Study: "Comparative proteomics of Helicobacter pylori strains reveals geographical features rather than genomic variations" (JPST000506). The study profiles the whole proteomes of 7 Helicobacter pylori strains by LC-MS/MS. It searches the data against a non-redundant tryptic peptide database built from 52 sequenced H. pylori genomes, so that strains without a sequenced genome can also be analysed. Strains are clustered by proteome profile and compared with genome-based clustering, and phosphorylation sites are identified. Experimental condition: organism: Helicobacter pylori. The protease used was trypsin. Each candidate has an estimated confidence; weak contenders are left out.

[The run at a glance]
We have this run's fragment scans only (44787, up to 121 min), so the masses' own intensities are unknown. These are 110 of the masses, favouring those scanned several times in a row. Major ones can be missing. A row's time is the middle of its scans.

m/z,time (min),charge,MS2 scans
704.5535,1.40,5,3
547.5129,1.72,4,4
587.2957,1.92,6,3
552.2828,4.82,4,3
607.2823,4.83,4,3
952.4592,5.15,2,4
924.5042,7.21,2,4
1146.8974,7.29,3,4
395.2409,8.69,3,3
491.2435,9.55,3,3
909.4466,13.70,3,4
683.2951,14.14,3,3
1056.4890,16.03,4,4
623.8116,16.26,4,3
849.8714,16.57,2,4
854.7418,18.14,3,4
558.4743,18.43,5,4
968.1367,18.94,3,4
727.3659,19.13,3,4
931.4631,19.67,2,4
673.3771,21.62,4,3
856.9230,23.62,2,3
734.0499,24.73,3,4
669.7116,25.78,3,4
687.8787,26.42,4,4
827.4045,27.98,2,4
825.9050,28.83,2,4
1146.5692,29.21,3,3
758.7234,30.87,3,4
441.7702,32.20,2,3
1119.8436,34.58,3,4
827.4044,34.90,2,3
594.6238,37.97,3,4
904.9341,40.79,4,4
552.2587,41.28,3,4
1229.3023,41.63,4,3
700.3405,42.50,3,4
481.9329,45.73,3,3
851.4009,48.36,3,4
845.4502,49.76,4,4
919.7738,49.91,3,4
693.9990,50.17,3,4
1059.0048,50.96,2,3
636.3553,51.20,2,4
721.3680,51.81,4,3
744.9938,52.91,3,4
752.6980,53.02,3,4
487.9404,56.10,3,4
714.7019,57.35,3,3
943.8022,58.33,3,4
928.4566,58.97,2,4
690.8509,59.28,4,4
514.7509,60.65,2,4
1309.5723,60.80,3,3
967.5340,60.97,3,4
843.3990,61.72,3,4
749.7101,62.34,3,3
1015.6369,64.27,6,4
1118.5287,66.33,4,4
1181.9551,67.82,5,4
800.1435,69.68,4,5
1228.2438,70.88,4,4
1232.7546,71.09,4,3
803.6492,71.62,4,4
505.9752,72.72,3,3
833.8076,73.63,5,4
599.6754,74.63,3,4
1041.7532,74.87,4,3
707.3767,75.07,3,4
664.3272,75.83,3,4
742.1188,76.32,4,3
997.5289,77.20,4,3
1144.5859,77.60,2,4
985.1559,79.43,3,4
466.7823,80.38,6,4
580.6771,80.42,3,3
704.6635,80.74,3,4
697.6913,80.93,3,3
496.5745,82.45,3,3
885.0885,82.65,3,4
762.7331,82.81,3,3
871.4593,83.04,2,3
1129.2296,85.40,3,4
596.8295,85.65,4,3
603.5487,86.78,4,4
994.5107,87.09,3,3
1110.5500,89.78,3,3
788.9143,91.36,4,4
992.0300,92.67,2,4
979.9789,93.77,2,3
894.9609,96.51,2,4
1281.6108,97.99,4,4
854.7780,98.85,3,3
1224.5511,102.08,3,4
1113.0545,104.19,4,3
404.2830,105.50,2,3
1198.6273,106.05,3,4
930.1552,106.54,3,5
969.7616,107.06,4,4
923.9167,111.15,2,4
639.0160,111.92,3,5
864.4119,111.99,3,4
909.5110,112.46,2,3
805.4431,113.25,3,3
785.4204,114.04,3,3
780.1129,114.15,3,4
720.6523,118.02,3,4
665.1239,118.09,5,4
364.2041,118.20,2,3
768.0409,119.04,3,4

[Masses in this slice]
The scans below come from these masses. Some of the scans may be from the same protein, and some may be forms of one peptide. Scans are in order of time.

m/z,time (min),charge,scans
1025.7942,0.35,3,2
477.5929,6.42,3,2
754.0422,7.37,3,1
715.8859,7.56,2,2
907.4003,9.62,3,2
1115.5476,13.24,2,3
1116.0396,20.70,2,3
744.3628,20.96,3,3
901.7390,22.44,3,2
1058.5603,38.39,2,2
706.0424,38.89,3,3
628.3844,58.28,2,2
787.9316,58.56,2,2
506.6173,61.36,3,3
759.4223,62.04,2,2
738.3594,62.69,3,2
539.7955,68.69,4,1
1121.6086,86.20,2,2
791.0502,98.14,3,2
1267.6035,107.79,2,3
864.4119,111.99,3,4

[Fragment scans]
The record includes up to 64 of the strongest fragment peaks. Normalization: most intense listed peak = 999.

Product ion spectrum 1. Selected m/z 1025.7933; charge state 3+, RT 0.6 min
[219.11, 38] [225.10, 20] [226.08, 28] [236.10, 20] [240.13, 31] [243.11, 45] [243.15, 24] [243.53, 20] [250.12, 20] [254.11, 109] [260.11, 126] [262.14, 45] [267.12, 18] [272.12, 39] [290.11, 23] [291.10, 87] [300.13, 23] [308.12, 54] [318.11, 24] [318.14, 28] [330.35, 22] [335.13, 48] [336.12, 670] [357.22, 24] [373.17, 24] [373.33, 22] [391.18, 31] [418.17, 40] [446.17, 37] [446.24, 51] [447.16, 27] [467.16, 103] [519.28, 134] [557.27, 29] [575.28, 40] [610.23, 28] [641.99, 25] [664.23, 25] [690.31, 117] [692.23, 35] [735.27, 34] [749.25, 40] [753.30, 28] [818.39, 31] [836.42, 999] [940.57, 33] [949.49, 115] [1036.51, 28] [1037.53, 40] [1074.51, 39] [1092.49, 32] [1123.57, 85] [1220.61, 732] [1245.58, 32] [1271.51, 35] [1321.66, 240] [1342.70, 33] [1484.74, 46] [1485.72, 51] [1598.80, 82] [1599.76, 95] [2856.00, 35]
Leading candidate: DGYMQNGYYGSLQNYTPSSLPGYKEDK
Est. probability: 99%
Fragment assignments: 243.11 = internal-QN, 254.11 = internal-PSS-H2O, 260.11 = internal-MQ, 262.14 = y2, 272.12 = internal-PSS, 300.13 = internal-QNG, 308.12 = a3, 318.11 = b3-H2O, 318.14 = internal-PGY, 335.13 = internal-NGY, 336.12 = b3, 373.17 = y3-H2O, 391.18 = y3, 446.24 = internal-PGYK, 467.16 = b4, 519.28 = y4, 575.28 = internal-PGYKE, 690.31 = internal-PGYKED, 692.23 = b6-NH3, 749.25 = b7-NH3, 818.39 = y7-H2O, 836.42 = y7, 949.49 = y8, 1036.51 = y9, 1123.57 = y10, 1220.61 = y11, 1321.66 = y12, 1484.74 = y13

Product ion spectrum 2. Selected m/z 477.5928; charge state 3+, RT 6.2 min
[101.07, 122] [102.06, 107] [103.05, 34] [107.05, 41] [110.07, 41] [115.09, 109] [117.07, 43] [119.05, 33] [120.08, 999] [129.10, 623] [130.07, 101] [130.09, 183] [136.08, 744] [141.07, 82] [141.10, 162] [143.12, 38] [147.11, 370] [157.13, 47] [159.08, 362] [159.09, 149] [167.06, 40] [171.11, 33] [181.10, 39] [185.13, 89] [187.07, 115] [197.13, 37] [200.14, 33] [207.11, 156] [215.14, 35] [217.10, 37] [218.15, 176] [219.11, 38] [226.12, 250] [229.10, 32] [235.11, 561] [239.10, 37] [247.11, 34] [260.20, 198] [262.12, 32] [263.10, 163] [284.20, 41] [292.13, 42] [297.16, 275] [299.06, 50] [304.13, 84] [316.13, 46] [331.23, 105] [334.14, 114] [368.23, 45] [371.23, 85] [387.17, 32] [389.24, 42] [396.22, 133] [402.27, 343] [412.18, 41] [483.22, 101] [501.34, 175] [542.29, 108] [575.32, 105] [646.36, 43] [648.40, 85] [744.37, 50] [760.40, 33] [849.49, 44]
Leading candidate: DAPQAVSNFVALAK
Est. probability: 99%
Fragment assignments: 101.07 = immonium Q, 120.08 = immonium F, 129.10 = y1-H2O, 130.09 = y1-NH3, 147.11 = y1, 159.08 = a2, 187.07 = b2, 200.14 = y2-H2O, 218.15 = y2, 284.20 = internal-VAL, 297.16 = internal-APQ, 331.23 = y3, 396.22 = internal-PQAV, 402.27 = y4, 412.18 = b4, 483.22 = b5, 501.34 = y5, 648.40 = y6, 849.49 = y8
Likely interfering peptide: DFAYTANAWELK (3+), giving 260.20 = y2, 263.10 = b2, 334.14 = b3, 389.24 = y3, 575.32 = y4, 646.36 = y5, 760.40 = y6

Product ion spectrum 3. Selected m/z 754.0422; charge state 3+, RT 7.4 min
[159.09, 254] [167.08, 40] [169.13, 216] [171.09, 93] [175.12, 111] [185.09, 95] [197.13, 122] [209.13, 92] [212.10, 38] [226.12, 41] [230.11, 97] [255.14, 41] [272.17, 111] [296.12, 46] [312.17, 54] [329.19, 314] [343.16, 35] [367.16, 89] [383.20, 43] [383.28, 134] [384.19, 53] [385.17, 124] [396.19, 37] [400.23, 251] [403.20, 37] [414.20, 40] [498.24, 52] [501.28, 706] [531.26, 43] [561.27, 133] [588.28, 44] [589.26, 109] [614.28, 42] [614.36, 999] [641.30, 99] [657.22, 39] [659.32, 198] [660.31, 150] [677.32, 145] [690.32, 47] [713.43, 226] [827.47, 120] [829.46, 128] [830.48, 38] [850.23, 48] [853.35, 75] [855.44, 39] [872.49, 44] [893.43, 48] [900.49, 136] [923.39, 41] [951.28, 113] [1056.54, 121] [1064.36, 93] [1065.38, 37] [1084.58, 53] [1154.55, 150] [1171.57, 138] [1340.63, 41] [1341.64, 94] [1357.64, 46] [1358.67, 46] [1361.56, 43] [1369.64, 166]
Leading candidate: QTTAFGTPVWDDNNVITAGPR
Est. probability: 90%
Fragment assignments: 159.09 = immonium W, 169.13 = internal-PV-CO, 175.12 = y1, 197.13 = internal-PV, 212.10 = b2-H2O, 226.12 = internal-AGP, 230.11 = b2, 255.14 = y2-NH3, 272.17 = y2, 312.17 = y3-NH3, 329.19 = y3, 383.20 = y4-NH3, 384.19 = b4-H2O, 385.17 = b4-NH3, 400.23 = y4, 403.20 = internal-FGTP, 498.24 = internal-PVWD, 501.28 = y5, 531.26 = b5-H2O, 588.28 = b6-H2O, 589.26 = b6-NH3, 614.36 = y6, 713.43 = y7, 827.47 = y8, 1056.54 = y10, 1154.55 = y11-NH3, 1171.57 = y11, 1340.63 = y12-NH3

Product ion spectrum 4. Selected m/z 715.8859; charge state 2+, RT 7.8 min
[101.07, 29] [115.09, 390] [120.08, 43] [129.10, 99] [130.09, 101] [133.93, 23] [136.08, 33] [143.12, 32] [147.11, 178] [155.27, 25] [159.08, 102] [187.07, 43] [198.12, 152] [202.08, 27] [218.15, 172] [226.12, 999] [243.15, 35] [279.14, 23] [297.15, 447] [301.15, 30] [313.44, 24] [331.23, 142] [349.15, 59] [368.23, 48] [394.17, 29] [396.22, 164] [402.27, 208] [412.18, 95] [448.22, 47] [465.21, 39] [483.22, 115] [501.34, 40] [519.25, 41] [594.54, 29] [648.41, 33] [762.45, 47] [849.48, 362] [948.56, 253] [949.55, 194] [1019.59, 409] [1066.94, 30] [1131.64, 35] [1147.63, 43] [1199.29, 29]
The same neutral mass as scan 2, at another charge, but 2 min later. Shared peaks include scan 2's b5, y1, y2, y3, y4, y5, y6 and y8.
Leading candidate: DAPQAVSNFVALAK
Est. probability: 99%
Fragment assignments: 101.07 = immonium Q, 120.08 = immonium F, 129.10 = y1-H2O, 130.09 = y1-NH3, 147.11 = y1, 159.08 = a2, 187.07 = b2, 198.12 = internal-PQ-CO, 202.08 = internal-SN, 218.15 = y2, 226.12 = internal-PQ, 297.15 = internal-APQ, 331.23 = y3, 349.15 = internal-SNF, 394.17 = b4-H2O, 396.22 = internal-PQAV, 402.27 = y4, 412.18 = b4, 448.22 = internal-VSNF, 465.21 = b5-H2O, 483.22 = b5, 501.34 = y5, 648.41 = y6, 762.45 = y7, 849.48 = y8, 948.56 = y9, 1019.59 = y10, 1147.63 = y11

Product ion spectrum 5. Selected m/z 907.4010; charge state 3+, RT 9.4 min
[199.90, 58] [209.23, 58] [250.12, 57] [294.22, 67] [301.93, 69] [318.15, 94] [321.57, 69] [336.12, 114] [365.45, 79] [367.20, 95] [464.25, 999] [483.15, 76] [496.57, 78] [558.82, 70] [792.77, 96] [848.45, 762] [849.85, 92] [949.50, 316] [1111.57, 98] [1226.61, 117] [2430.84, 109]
Leading candidate: DGYM[+15.9949]QN[+0.9840]GYYGSLQNYTPSSLPGYK
Est. probability: 75%
Next best: something else, 25%
Fragment assignments: 318.15 = internal-PGY, 336.12 = b3, 367.20 = y3, 464.25 = y4, 483.15 = b4, 848.45 = y8, 949.50 = y9

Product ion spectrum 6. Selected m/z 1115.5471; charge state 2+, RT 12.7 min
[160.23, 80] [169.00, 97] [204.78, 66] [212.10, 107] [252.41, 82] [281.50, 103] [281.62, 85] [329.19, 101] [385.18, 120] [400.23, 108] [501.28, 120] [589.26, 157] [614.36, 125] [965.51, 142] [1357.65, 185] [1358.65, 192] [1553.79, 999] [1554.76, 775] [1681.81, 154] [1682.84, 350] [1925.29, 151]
Leading candidate: QTTAFGAPVWDDNNVITAGPR
Est. probability: 90%
Fragment assignments: 212.10 = b2-H2O, 329.19 = y3, 385.18 = b4-NH3, 400.23 = y4, 501.28 = y5, 589.26 = b6-NH3, 614.36 = y6, 1357.65 = y12, 1358.65 = y12 M+1, 1553.79 = y14, 1681.81 = y16

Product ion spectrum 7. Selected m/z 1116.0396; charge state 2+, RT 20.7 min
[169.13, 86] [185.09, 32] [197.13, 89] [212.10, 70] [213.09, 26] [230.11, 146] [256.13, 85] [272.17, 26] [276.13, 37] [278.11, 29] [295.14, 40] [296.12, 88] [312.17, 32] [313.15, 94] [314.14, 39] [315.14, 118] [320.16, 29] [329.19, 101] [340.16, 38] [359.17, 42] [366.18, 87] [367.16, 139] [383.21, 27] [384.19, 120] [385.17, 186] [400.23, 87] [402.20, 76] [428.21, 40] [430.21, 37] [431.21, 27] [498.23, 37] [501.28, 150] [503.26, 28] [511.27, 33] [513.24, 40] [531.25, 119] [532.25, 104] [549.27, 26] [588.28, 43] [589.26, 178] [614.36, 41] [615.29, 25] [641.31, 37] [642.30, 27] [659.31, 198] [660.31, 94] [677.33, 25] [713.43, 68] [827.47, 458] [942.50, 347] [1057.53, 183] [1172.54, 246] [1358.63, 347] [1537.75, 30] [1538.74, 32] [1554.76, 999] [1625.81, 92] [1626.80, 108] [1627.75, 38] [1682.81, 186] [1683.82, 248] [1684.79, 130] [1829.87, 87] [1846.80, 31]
Relative to scan 6, the neutral mass is about 0.99 Da heavier. Shared peaks include scan 6's y3, y4, y5 and y6. Shifted by that mass: scan 6's y12 to 1358.63, y14 to 1554.76, y16 to 1682.81.
Leading candidate: QTTAFGAPVWDDN[+0.9840]NVITAGPR
Est. probability: 95%
Next best: QTTAFGAPVWDDNN[+0.9840]VITAGPR, 5%
Fragment assignments for the first candidate: 169.13 = internal-PV-CO, 197.13 = internal-PV, 212.10 = b2-H2O, 213.09 = b2-NH3, 230.11 = b2, 272.17 = y2, 276.13 = internal-AFG, 312.17 = y3-NH3, 313.15 = b3-H2O, 314.14 = b3-NH3, 320.16 = internal-TAF, 329.19 = y3, 383.21 = y4-NH3, 384.19 = b4-H2O, 385.17 = b4-NH3, 400.23 = y4, 402.20 = b4, 498.23 = internal-PVWD, 501.28 = y5, 531.25 = b5-H2O, 532.25 = b5-NH3, 549.27 = b5, 588.28 = b6-H2O, 589.26 = b6-NH3, 614.36 = y6, 659.31 = b7-H2O, 660.31 = b7-NH3, 677.33 = b7, 713.43 = y7, 827.47 = y8, 942.50 = y9, 1057.53 = y10, 1172.54 = y11, 1358.63 = y12, 1537.75 = y14-NH3, 1538.74 = y14-NH3 M+1, 1554.76 = y14, 1625.81 = y15, 1626.80 = y15 M+1, 1682.81 = y16, 1683.82 = y16 M+1, 1829.87 = y17

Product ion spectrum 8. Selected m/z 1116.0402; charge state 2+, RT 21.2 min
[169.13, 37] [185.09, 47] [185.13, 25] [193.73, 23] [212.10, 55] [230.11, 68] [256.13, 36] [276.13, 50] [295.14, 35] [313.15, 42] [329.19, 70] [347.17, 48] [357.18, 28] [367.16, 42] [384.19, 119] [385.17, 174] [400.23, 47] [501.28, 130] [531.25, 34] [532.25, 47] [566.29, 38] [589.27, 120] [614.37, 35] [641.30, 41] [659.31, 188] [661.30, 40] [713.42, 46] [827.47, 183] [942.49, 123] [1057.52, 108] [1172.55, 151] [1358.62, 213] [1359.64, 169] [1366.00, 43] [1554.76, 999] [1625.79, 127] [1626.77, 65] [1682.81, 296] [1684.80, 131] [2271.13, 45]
The same precursor as scan 7. Recurring here: scan 7's y8, y9, y10, y11, y12, y14, y15 and y16.
Leading candidate: QTTAFGAPVWDDN[+0.9840]NVITAGPR
Est. probability: 95%
Fragment assignments: 212.10 = b2-H2O, 230.11 = b2, 276.13 = internal-AFG, 313.15 = b3-H2O, 329.19 = y3, 347.17 = internal-AFGA, 384.19 = b4-H2O, 385.17 = b4-NH3, 400.23 = y4, 501.28 = y5, 531.25 = b5-H2O, 532.25 = b5-NH3, 589.27 = b6-NH3, 614.37 = y6, 659.31 = b7-H2O, 713.42 = y7, 827.47 = y8, 942.49 = y9, 1057.52 = y10, 1172.55 = y11, 1358.62 = y12, 1554.76 = y14, 1625.79 = y15, 1682.81 = y16

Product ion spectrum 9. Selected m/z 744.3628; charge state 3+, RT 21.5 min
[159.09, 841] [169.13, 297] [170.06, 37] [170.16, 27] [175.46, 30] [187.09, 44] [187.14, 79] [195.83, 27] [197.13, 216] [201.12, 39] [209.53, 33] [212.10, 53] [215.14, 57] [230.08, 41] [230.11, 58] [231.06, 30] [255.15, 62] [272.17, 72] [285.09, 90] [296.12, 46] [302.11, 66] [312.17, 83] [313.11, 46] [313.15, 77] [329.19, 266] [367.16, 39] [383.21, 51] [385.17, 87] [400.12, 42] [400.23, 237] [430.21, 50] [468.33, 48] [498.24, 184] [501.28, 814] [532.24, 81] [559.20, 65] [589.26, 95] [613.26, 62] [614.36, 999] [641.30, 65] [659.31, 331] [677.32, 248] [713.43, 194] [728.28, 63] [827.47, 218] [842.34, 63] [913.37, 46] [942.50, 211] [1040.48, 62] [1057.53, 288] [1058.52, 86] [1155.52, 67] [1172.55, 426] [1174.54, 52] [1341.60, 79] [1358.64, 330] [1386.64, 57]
The same neutral mass as scan 8, at another charge and at about the same time. The peaks in common include scan 8's y5, y6, y7, y8, y9, y10, y11 and y12.
Leading candidate: QTTAFGAPVWDDN[+0.9840]NVITAGPR
Est. probability: 98%
Fragment assignments: 159.09 = immonium W, 169.13 = internal-PV-CO, 187.14 = internal-IT-CO, 197.13 = internal-PV, 212.10 = b2-H2O, 215.14 = internal-IT, 230.08 = internal-N[+0.9840]N, 230.11 = b2, 231.06 = internal-DD, 255.15 = y2-NH3, 272.17 = y2, 302.11 = internal-WD, 312.17 = y3-NH3, 313.15 = b3-H2O, 329.19 = y3, 383.21 = y4-NH3, 385.17 = b4-NH3, 400.23 = y4, 498.24 = internal-PVWD, 501.28 = y5, 532.24 = b5-NH3, 589.26 = b6-NH3, 613.26 = internal-PVWDD, 614.36 = y6, 659.31 = b7-H2O, 677.32 = b7, 713.43 = y7, 827.47 = y8, 942.50 = y9, 1057.53 = y10, 1155.52 = y11-NH3, 1172.55 = y11, 1174.54 = b11, 1341.60 = y12-NH3, 1358.64 = y12

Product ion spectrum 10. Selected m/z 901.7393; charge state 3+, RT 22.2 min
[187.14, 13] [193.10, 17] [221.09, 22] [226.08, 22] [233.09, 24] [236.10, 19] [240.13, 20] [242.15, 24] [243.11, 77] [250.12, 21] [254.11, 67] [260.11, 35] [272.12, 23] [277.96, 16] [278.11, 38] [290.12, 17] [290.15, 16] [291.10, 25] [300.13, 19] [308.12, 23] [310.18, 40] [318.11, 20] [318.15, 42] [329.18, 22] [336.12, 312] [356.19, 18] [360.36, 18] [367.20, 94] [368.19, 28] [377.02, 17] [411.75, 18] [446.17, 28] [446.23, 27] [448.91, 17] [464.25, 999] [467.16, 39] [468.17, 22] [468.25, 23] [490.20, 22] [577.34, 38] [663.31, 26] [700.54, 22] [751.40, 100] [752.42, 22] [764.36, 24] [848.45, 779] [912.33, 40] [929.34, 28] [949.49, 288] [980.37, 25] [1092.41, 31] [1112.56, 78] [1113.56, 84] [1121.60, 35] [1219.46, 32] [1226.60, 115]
Against scan 1, the neutral mass is about 372.16 Da lighter. Recurring here: that scan's b3 and b4. Moved by the same mass: that scan's y7 to 464.25 (y4 here), y8 to 577.34 (y5 here), y10 to 751.40 (y7 here), y11 to 848.45 (y8 here), y12 to 949.49 (y9 here).
Leading candidate: DGYMQNGYYGSLQNYTPSSLPGYK
Est. probability: 99%
Fragment assignments: 193.10 = internal-GY-CO, 221.09 = internal-GY, 242.15 = internal-LQ, 243.11 = internal-QN, 250.12 = internal-NY-CO, 254.11 = internal-PSS-H2O, 260.11 = internal-MQ, 272.12 = internal-PSS, 278.11 = internal-NY, 300.13 = internal-QNG, 308.12 = a3, 310.18 = y2, 318.11 = b3-H2O, 318.15 = internal-PGY, 329.18 = internal-SLQ, 336.12 = b3, 356.19 = internal-LQN, 367.20 = y3, 464.25 = y4, 467.16 = b4, 577.34 = y5, 751.40 = y7, 848.45 = y8, 912.33 = b8-NH3, 929.34 = b8, 949.49 = y9, 1092.41 = b9, 1112.56 = y10, 1113.56 = y10 M+1, 1226.60 = y11

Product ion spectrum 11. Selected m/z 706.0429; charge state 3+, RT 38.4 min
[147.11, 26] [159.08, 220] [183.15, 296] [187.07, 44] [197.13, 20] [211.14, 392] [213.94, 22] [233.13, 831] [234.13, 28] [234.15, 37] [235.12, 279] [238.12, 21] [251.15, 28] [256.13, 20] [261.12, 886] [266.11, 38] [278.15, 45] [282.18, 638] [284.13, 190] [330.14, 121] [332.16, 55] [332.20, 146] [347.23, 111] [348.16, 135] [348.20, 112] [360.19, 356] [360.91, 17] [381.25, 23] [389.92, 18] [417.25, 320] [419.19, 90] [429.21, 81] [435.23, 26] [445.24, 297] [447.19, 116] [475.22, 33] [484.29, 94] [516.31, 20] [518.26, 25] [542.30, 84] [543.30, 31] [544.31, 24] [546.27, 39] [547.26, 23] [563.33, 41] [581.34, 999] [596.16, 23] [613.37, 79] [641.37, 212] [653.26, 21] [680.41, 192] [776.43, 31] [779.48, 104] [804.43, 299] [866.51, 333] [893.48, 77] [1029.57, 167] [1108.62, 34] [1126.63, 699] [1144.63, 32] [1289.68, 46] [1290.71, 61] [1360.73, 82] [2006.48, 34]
Leading candidate: DAPYVPLAYPYSVVPHLSK
Est. probability: 99%
Fragment assignments: 147.11 = y1, 159.08 = a2, 187.07 = b2, 234.15 = y2, 256.13 = a3, 266.11 = b3-H2O, 282.18 = internal-PLA, 284.13 = b3, 330.14 = internal-PYS-H2O, 332.16 = internal-APY, 332.20 = y6-NH3^2, 347.23 = y3, 348.16 = internal-PYS, 348.20 = internal-PHL, 360.19 = internal-PYV, 381.25 = internal-VPLA, 419.19 = a4, 445.24 = internal-PLAY, 447.19 = b4, 484.29 = y4, 542.30 = internal-PLAYP, 563.33 = y5-H2O, 581.34 = y5, 641.37 = internal-PYVPLA, 680.41 = y6, 779.48 = y7, 866.51 = y8, 1029.57 = y9, 1108.62 = y10-H2O, 1126.63 = y10, 1289.68 = y11, 1360.73 = y12

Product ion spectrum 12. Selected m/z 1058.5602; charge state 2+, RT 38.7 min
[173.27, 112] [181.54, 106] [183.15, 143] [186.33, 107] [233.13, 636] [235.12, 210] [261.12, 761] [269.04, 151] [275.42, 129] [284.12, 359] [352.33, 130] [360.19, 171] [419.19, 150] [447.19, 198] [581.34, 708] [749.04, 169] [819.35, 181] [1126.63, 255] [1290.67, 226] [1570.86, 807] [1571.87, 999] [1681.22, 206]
The same neutral mass as scan 11, at another charge and at about the same time. Recurring here: scan 11's b3, b4, y5 and y10.
Leading candidate: DAPYVPLAYPYSVVPHLSK
Est. probability: 90%
Fragment assignments: 284.12 = b3, 360.19 = internal-PYV, 419.19 = a4, 447.19 = b4, 581.34 = y5, 1126.63 = y10, 1570.86 = y14, 1571.87 = y14 M+1

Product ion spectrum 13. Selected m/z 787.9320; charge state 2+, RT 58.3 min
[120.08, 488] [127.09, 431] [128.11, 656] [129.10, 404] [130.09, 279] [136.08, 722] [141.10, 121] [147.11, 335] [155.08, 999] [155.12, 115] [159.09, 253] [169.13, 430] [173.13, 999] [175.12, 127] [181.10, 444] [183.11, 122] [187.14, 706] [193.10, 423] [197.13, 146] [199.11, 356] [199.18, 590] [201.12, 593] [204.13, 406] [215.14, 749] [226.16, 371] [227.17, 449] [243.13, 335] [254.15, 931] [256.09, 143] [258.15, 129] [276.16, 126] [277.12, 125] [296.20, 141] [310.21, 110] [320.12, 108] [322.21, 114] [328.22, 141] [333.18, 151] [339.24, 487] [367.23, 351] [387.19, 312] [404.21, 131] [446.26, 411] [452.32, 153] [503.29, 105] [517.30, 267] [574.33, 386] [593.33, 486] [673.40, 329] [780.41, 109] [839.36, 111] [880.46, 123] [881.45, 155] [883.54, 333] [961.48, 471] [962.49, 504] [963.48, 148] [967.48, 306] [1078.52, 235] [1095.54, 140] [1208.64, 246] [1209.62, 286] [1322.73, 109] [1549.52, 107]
Leading candidate: GPVLLQSTWFLE[+57.0215]K
Est. probability: 50%
Next best: something else, 50%
Fragment assignments: 120.08 = immonium F, 127.09 = a2, 129.10 = y1-H2O, 130.09 = y1-NH3, 147.11 = y1, 155.08 = b2, 159.09 = immonium W, 226.16 = a3, 254.15 = b3, 310.21 = internal-PVL, 333.18 = y2, 339.24 = a4, 367.23 = b4, 446.26 = y3, 593.33 = y4, 880.46 = y6, 967.48 = y7, 1078.52 = y8-NH3, 1095.54 = y8, 1208.64 = y9

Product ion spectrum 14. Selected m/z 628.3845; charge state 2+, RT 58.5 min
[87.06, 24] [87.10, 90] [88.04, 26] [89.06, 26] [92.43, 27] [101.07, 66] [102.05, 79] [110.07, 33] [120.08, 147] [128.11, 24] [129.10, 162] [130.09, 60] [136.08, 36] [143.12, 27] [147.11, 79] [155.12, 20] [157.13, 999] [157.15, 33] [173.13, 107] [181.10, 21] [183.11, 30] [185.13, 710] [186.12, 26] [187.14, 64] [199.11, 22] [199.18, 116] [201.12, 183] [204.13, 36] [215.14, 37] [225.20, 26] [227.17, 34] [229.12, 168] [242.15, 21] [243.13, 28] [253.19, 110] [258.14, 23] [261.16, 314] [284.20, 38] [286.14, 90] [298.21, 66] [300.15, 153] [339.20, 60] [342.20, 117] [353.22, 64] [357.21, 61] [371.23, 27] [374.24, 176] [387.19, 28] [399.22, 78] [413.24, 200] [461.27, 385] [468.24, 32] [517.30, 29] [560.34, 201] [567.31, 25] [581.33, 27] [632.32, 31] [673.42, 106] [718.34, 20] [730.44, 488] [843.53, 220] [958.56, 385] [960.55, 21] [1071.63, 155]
Leading candidate: ALIDLGLVSIGGK
Est. probability: 99%
Fragment assignments: 88.04 = immonium D, 129.10 = y1-H2O, 130.09 = y1-NH3, 147.11 = y1, 157.13 = a2, 173.13 = internal-SI-CO, 183.11 = internal-SI-H2O, 185.13 = b2, 186.12 = y2-H2O, 199.18 = internal-LI-CO, 201.12 = internal-SI, 204.13 = y2, 227.17 = internal-LI, 229.12 = internal-ID, 258.14 = internal-SIG, 261.16 = y3, 284.20 = internal-LGL, 286.14 = internal-DLG, 298.21 = b3, 342.20 = internal-LID, 357.21 = y4-NH3, 374.24 = y4, 399.22 = internal-IDLG, 413.24 = b4, 461.27 = y5, 560.34 = y6, 673.42 = y7, 730.44 = y8, 843.53 = y9, 958.56 = y10, 1071.63 = y11

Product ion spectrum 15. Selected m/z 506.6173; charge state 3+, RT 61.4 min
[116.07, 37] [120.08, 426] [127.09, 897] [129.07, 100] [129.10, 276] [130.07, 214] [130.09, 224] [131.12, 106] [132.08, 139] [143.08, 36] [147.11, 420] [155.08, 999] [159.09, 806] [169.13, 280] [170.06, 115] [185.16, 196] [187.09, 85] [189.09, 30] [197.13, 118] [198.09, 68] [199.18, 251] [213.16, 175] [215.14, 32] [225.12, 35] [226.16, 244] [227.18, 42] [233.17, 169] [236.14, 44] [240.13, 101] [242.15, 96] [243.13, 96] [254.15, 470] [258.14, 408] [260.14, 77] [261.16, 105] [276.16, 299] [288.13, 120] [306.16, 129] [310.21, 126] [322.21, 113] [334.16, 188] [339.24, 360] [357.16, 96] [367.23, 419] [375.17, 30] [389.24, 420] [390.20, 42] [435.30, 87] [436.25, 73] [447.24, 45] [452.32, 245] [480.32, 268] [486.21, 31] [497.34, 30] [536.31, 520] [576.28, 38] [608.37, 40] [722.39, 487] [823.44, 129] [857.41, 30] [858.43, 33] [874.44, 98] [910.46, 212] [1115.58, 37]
Leading candidate: GPVLLQSTWFLEK
Est. probability: 99%
Fragment assignments: 120.08 = immonium F, 127.09 = a2, 129.10 = y1-H2O, 130.09 = y1-NH3, 147.11 = y1, 155.08 = b2, 159.09 = immonium W, 169.13 = internal-PV-CO, 185.16 = internal-VL-CO, 189.09 = internal-ST, 197.13 = internal-PV, 199.18 = internal-LL-CO, 213.16 = internal-VL, 215.14 = internal-LE-CO, 225.12 = internal-LE-H2O, 226.16 = a3, 227.18 = internal-LL, 233.17 = internal-FL-CO, 236.14 = b3-H2O, 242.15 = internal-LQ, 243.13 = internal-LE, 254.15 = b3, 258.14 = y2-H2O, 260.14 = internal-TW-CO, 261.16 = internal-FL, 276.16 = y2, 288.13 = internal-TW, 306.16 = internal-WF-CO, 310.21 = internal-PVL, 334.16 = internal-WF, 339.24 = a4, 357.16 = internal-STW-H2O, 367.23 = b4, 375.17 = internal-STW, 389.24 = y3, 390.20 = internal-FLE, 447.24 = internal-WFL, 452.32 = a5, 480.32 = b5, 536.31 = y4, 576.28 = internal-WFLE, 608.37 = b6, 722.39 = y5, 823.44 = y6, 910.46 = y7

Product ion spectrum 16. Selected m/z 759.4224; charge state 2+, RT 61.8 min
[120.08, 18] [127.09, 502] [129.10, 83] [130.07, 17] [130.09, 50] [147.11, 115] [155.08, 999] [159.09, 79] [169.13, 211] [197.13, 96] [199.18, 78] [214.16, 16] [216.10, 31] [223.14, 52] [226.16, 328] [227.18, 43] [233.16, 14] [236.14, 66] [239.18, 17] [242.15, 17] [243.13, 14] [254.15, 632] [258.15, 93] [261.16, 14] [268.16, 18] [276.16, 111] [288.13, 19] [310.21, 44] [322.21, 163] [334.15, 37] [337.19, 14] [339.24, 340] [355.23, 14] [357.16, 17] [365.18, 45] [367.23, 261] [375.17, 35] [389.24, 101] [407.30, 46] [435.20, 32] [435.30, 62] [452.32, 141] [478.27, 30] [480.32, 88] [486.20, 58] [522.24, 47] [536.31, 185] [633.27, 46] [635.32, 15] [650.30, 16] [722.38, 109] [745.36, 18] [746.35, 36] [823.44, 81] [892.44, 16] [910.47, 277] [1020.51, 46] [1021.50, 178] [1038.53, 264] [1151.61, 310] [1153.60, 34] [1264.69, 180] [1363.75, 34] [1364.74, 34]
Same neutral mass as scan 15, in a different charge state and at about the same time. The peaks in common include that scan's b5, y1, y2, y3, y4, y5, y6 and y7.
Leading candidate: GPVLLQSTWFLEK
Est. probability: 99%
Fragment assignments: 120.08 = immonium F, 127.09 = a2, 129.10 = y1-H2O, 130.09 = y1-NH3, 147.11 = y1, 155.08 = b2, 159.09 = immonium W, 169.13 = internal-PV-CO, 197.13 = internal-PV, 199.18 = internal-LL-CO, 214.16 = internal-LQ-CO, 216.10 = internal-QS, 226.16 = a3, 227.18 = internal-LL, 233.16 = internal-FL-CO, 236.14 = b3-H2O, 242.15 = internal-LQ, 243.13 = internal-LE, 254.15 = b3, 258.15 = y2-H2O, 261.16 = internal-FL, 276.16 = y2, 288.13 = internal-TW, 310.21 = internal-PVL, 334.15 = internal-WF, 339.24 = a4, 355.23 = internal-LLQ, 357.16 = internal-STW-H2O, 367.23 = b4, 375.17 = internal-STW, 389.24 = y3, 435.20 = internal-TWF, 452.32 = a5, 480.32 = b5, 522.24 = internal-STWF, 536.31 = y4, 722.38 = y5, 823.44 = y6, 910.47 = y7, 1021.50 = y8-NH3, 1038.53 = y8, 1151.61 = y9, 1264.69 = y10, 1363.75 = y11

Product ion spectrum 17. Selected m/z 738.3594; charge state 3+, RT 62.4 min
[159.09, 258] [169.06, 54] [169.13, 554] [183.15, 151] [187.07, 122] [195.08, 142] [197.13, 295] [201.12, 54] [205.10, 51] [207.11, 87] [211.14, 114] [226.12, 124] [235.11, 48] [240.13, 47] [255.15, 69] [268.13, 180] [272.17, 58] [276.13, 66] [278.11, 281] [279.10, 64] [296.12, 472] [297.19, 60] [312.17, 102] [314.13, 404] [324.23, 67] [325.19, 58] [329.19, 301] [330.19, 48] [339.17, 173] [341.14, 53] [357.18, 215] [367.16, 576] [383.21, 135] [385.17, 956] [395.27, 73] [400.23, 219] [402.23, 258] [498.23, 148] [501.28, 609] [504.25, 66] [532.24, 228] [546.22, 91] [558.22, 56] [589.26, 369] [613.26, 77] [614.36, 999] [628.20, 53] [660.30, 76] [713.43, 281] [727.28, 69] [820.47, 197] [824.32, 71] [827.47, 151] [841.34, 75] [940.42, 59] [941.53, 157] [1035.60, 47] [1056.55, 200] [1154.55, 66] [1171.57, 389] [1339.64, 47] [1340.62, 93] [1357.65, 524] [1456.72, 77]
Against scan 6, the neutral mass is about 17.02 Da lighter. Recurring here: that scan's y3, y4, y5, y6 and y12.
Leading candidate: [-17.0265]-QTTAFGAPVWDDNNVITAGPR
Est. probability: 99%
Fragment assignments: 159.09 = immonium W, 169.13 = internal-PV-CO, 195.08 = b2-H2O, 197.13 = internal-PV, 205.10 = internal-FG, 226.12 = internal-GAP, 255.15 = y2-NH3, 272.17 = y2, 276.13 = internal-AFG, 296.12 = b3-H2O, 312.17 = y3-NH3, 314.13 = b3, 325.19 = internal-GAPV, 329.19 = y3, 357.18 = a4, 367.16 = b4-H2O, 383.21 = y4-NH3, 385.17 = b4, 400.23 = y4, 498.23 = internal-PVWD, 501.28 = y5, 504.25 = a5, 532.24 = b5, 589.26 = b6, 613.26 = internal-PVWDD, 614.36 = y6, 660.30 = b7, 713.43 = y7, 827.47 = y8, 1056.55 = y10, 1154.55 = y11-NH3, 1171.57 = y11, 1339.64 = y12-H2O, 1340.62 = y12-NH3, 1357.65 = y12, 1456.72 = y13

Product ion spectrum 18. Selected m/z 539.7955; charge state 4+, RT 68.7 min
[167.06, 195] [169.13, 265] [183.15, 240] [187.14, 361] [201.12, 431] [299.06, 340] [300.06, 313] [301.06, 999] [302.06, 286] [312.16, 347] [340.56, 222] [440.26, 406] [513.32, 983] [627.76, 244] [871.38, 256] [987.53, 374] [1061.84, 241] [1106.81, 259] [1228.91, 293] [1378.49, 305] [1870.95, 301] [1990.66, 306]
Leading candidate: KWVVPVDTIMDATFIHGVK
Est. probability: 60%
Next best: something else, 40%
Fragment assignments: 312.16 = internal-PVD, 440.26 = y4, 513.32 = b4, 987.53 = y9

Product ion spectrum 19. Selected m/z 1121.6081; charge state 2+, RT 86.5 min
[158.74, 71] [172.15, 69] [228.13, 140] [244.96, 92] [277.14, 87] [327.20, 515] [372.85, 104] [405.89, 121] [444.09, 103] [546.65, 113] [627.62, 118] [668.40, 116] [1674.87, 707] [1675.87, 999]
Leading candidate: NLVLQPFVIADDEQISTIAR
Est. probability: 60%
Next best: something else, 40%
Fragment assignments: 228.13 = b2, 327.20 = b3, 1674.87 = y15, 1675.87 = y15 M+1

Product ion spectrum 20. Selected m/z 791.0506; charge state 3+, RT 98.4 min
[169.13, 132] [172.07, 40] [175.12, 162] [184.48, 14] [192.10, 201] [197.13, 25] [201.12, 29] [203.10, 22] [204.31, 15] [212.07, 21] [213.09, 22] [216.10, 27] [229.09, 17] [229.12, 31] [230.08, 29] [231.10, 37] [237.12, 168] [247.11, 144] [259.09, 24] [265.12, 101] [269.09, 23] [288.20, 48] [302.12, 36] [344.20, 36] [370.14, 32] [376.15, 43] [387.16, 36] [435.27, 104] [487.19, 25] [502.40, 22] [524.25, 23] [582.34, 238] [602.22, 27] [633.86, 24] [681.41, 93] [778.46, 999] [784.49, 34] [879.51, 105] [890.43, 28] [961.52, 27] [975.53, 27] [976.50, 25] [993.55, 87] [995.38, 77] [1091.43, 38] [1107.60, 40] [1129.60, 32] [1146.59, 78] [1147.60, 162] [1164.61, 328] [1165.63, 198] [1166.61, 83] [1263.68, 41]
Leading candidate: YTEEGNWDLVGNNTPVFFIR
Est. probability: 99%
Fragment assignments: 169.13 = internal-PV-CO, 172.07 = internal-GN, 175.12 = y1, 197.13 = internal-PV, 201.12 = internal-DL-CO, 203.10 = internal-TE-CO, 213.09 = internal-TE-H2O, 216.10 = internal-NT, 229.09 = internal-NN, 229.12 = internal-DL, 231.10 = internal-TE, 237.12 = a2, 247.11 = b2-H2O, 259.09 = internal-EE, 265.12 = b2, 288.20 = y2, 302.12 = internal-WD, 344.20 = internal-PVF, 376.15 = b3-H2O, 387.16 = internal-GNNT, 435.27 = y3, 487.19 = internal-EGNW, 582.34 = y4, 681.41 = y5, 778.46 = y6, 879.51 = y7, 975.53 = y8-H2O, 993.55 = y8, 995.38 = b8, 1091.43 = b9-NH3, 1107.60 = y9, 1147.60 = y10-NH3, 1164.61 = y10, 1263.68 = y11

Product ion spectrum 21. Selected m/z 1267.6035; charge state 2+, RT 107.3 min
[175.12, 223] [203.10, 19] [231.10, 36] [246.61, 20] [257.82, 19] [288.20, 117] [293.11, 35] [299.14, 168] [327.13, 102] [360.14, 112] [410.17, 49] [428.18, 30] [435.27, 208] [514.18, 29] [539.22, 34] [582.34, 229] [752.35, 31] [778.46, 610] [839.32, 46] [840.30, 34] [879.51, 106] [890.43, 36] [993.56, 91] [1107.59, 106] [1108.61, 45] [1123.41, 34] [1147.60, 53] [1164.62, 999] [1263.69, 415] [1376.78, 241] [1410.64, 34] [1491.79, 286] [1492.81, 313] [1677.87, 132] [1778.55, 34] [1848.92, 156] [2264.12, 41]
Relative to scan 20, this peptide measures about 163.06 Da heavier. The peaks in common include that scan's y3, y4, y6, y7, y8, y9, y10 and y11. Moved by the same mass: that scan's b2 to 428.18 (b3 here).
Leading candidate: YYTEEGNWDLVGNNTPVFFIR
Est. probability: 99%
Fragment assignments: 175.12 = y1, 203.10 = internal-TE-CO, 231.10 = internal-TE, 288.20 = y2, 299.14 = a2, 327.13 = b2, 360.14 = internal-TEE, 410.17 = b3-H2O, 428.18 = b3, 435.27 = y3, 539.22 = b4-H2O, 582.34 = y4, 778.46 = y6, 839.32 = b7-H2O, 840.30 = b7-NH3, 879.51 = y7, 993.56 = y8, 1107.59 = y9, 1147.60 = y10-NH3, 1164.62 = y10, 1263.69 = y11, 1376.78 = y12, 1491.79 = y13, 1677.87 = y14, 1848.92 = y16

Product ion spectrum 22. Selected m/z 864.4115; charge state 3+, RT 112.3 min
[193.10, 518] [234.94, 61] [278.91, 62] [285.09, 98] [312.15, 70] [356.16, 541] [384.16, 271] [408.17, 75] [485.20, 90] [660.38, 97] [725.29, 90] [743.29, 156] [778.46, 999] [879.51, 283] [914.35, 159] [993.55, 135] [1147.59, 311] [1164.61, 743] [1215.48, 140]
Leading candidate: [+57.0215]-YYTEEGNWDLVGNNTPVFFIR
Est. probability: 40%
Next best: something else, 60%
Fragment assignments: 193.10 = a1, 356.16 = a2, 384.16 = b2, 485.20 = b3, 725.29 = b5-H2O, 743.29 = b5, 778.46 = y6, 879.51 = y7, 914.35 = b7, 993.55 = y8, 1147.59 = y10-NH3, 1164.61 = y10, 1215.48 = b9

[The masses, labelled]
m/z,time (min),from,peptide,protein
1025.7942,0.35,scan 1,DGYMQNGYYGSLQNYTPSSLPGYKEDK,katA
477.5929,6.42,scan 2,DAPQAVSNFVALAK,a variant or close relative of ppiA
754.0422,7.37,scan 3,QTTAFGTPVWDDNNVITAGPR,a variant or close relative of katA
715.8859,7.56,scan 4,DAPQAVSNFVALAK,a variant or close relative of ppiA
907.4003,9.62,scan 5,DGYM[+15.9949]QN[+0.9840]GYYGSLQNYTPSSLPGYK (uncertain),"katA, if the peptide is right"
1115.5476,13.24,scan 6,QTTAFGAPVWDDNNVITAGPR,katA
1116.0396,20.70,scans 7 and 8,QTTAFGAPVWDDN[+0.9840]NVITAGPR,katA
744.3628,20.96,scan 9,QTTAFGAPVWDDN[+0.9840]NVITAGPR,katA
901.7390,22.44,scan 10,DGYMQNGYYGSLQNYTPSSLPGYK,katA
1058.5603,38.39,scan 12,DAPYVPLAYPYSVVPHLSK,ABC transporter substrate-binding protein (A0A7K1NYG6)
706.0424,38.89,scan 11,DAPYVPLAYPYSVVPHLSK,ABC transporter substrate-binding protein (A0A7K1NYG6)
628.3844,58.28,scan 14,ALIDLGLVSIGGK,RNA pseudouridylate synthase (A0AB74KP50)
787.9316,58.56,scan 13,GPVLLQSTWFLE[+57.0215]K (uncertain),"katA, if the peptide is right"
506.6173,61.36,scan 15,GPVLLQSTWFLEK,katA
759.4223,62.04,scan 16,GPVLLQSTWFLEK,katA
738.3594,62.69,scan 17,[-17.0265]-QTTAFGAPVWDDNNVITAGPR,katA
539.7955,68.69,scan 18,KWVVPVDTIMDATFIHGVK (uncertain),"Glycosyltransferase family 25 protein (A0AAE7ARY0), if the peptide is right"
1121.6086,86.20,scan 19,NLVLQPFVIADDEQISTIAR (uncertain),"Glycosyltransferase family 25 protein (A0AAE7ARY0), if the peptide is right"
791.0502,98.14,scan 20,YTEEGNWDLVGNNTPVFFIR,katA
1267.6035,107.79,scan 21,YYTEEGNWDLVGNNTPVFFIR,katA
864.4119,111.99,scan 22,[+57.0215]-YYTEEGNWDLVGNNTPVFFIR (only a guess),"katA, if the peptide is right"

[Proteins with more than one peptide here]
- Scans 1, 3, 6, 7, 8, 9, 10, 15, 16, 17, 20 and 21: 7 peptides of Catalase (katA, P77872) or of its close relatives. Scans 5, 13 and 22 may belong here too.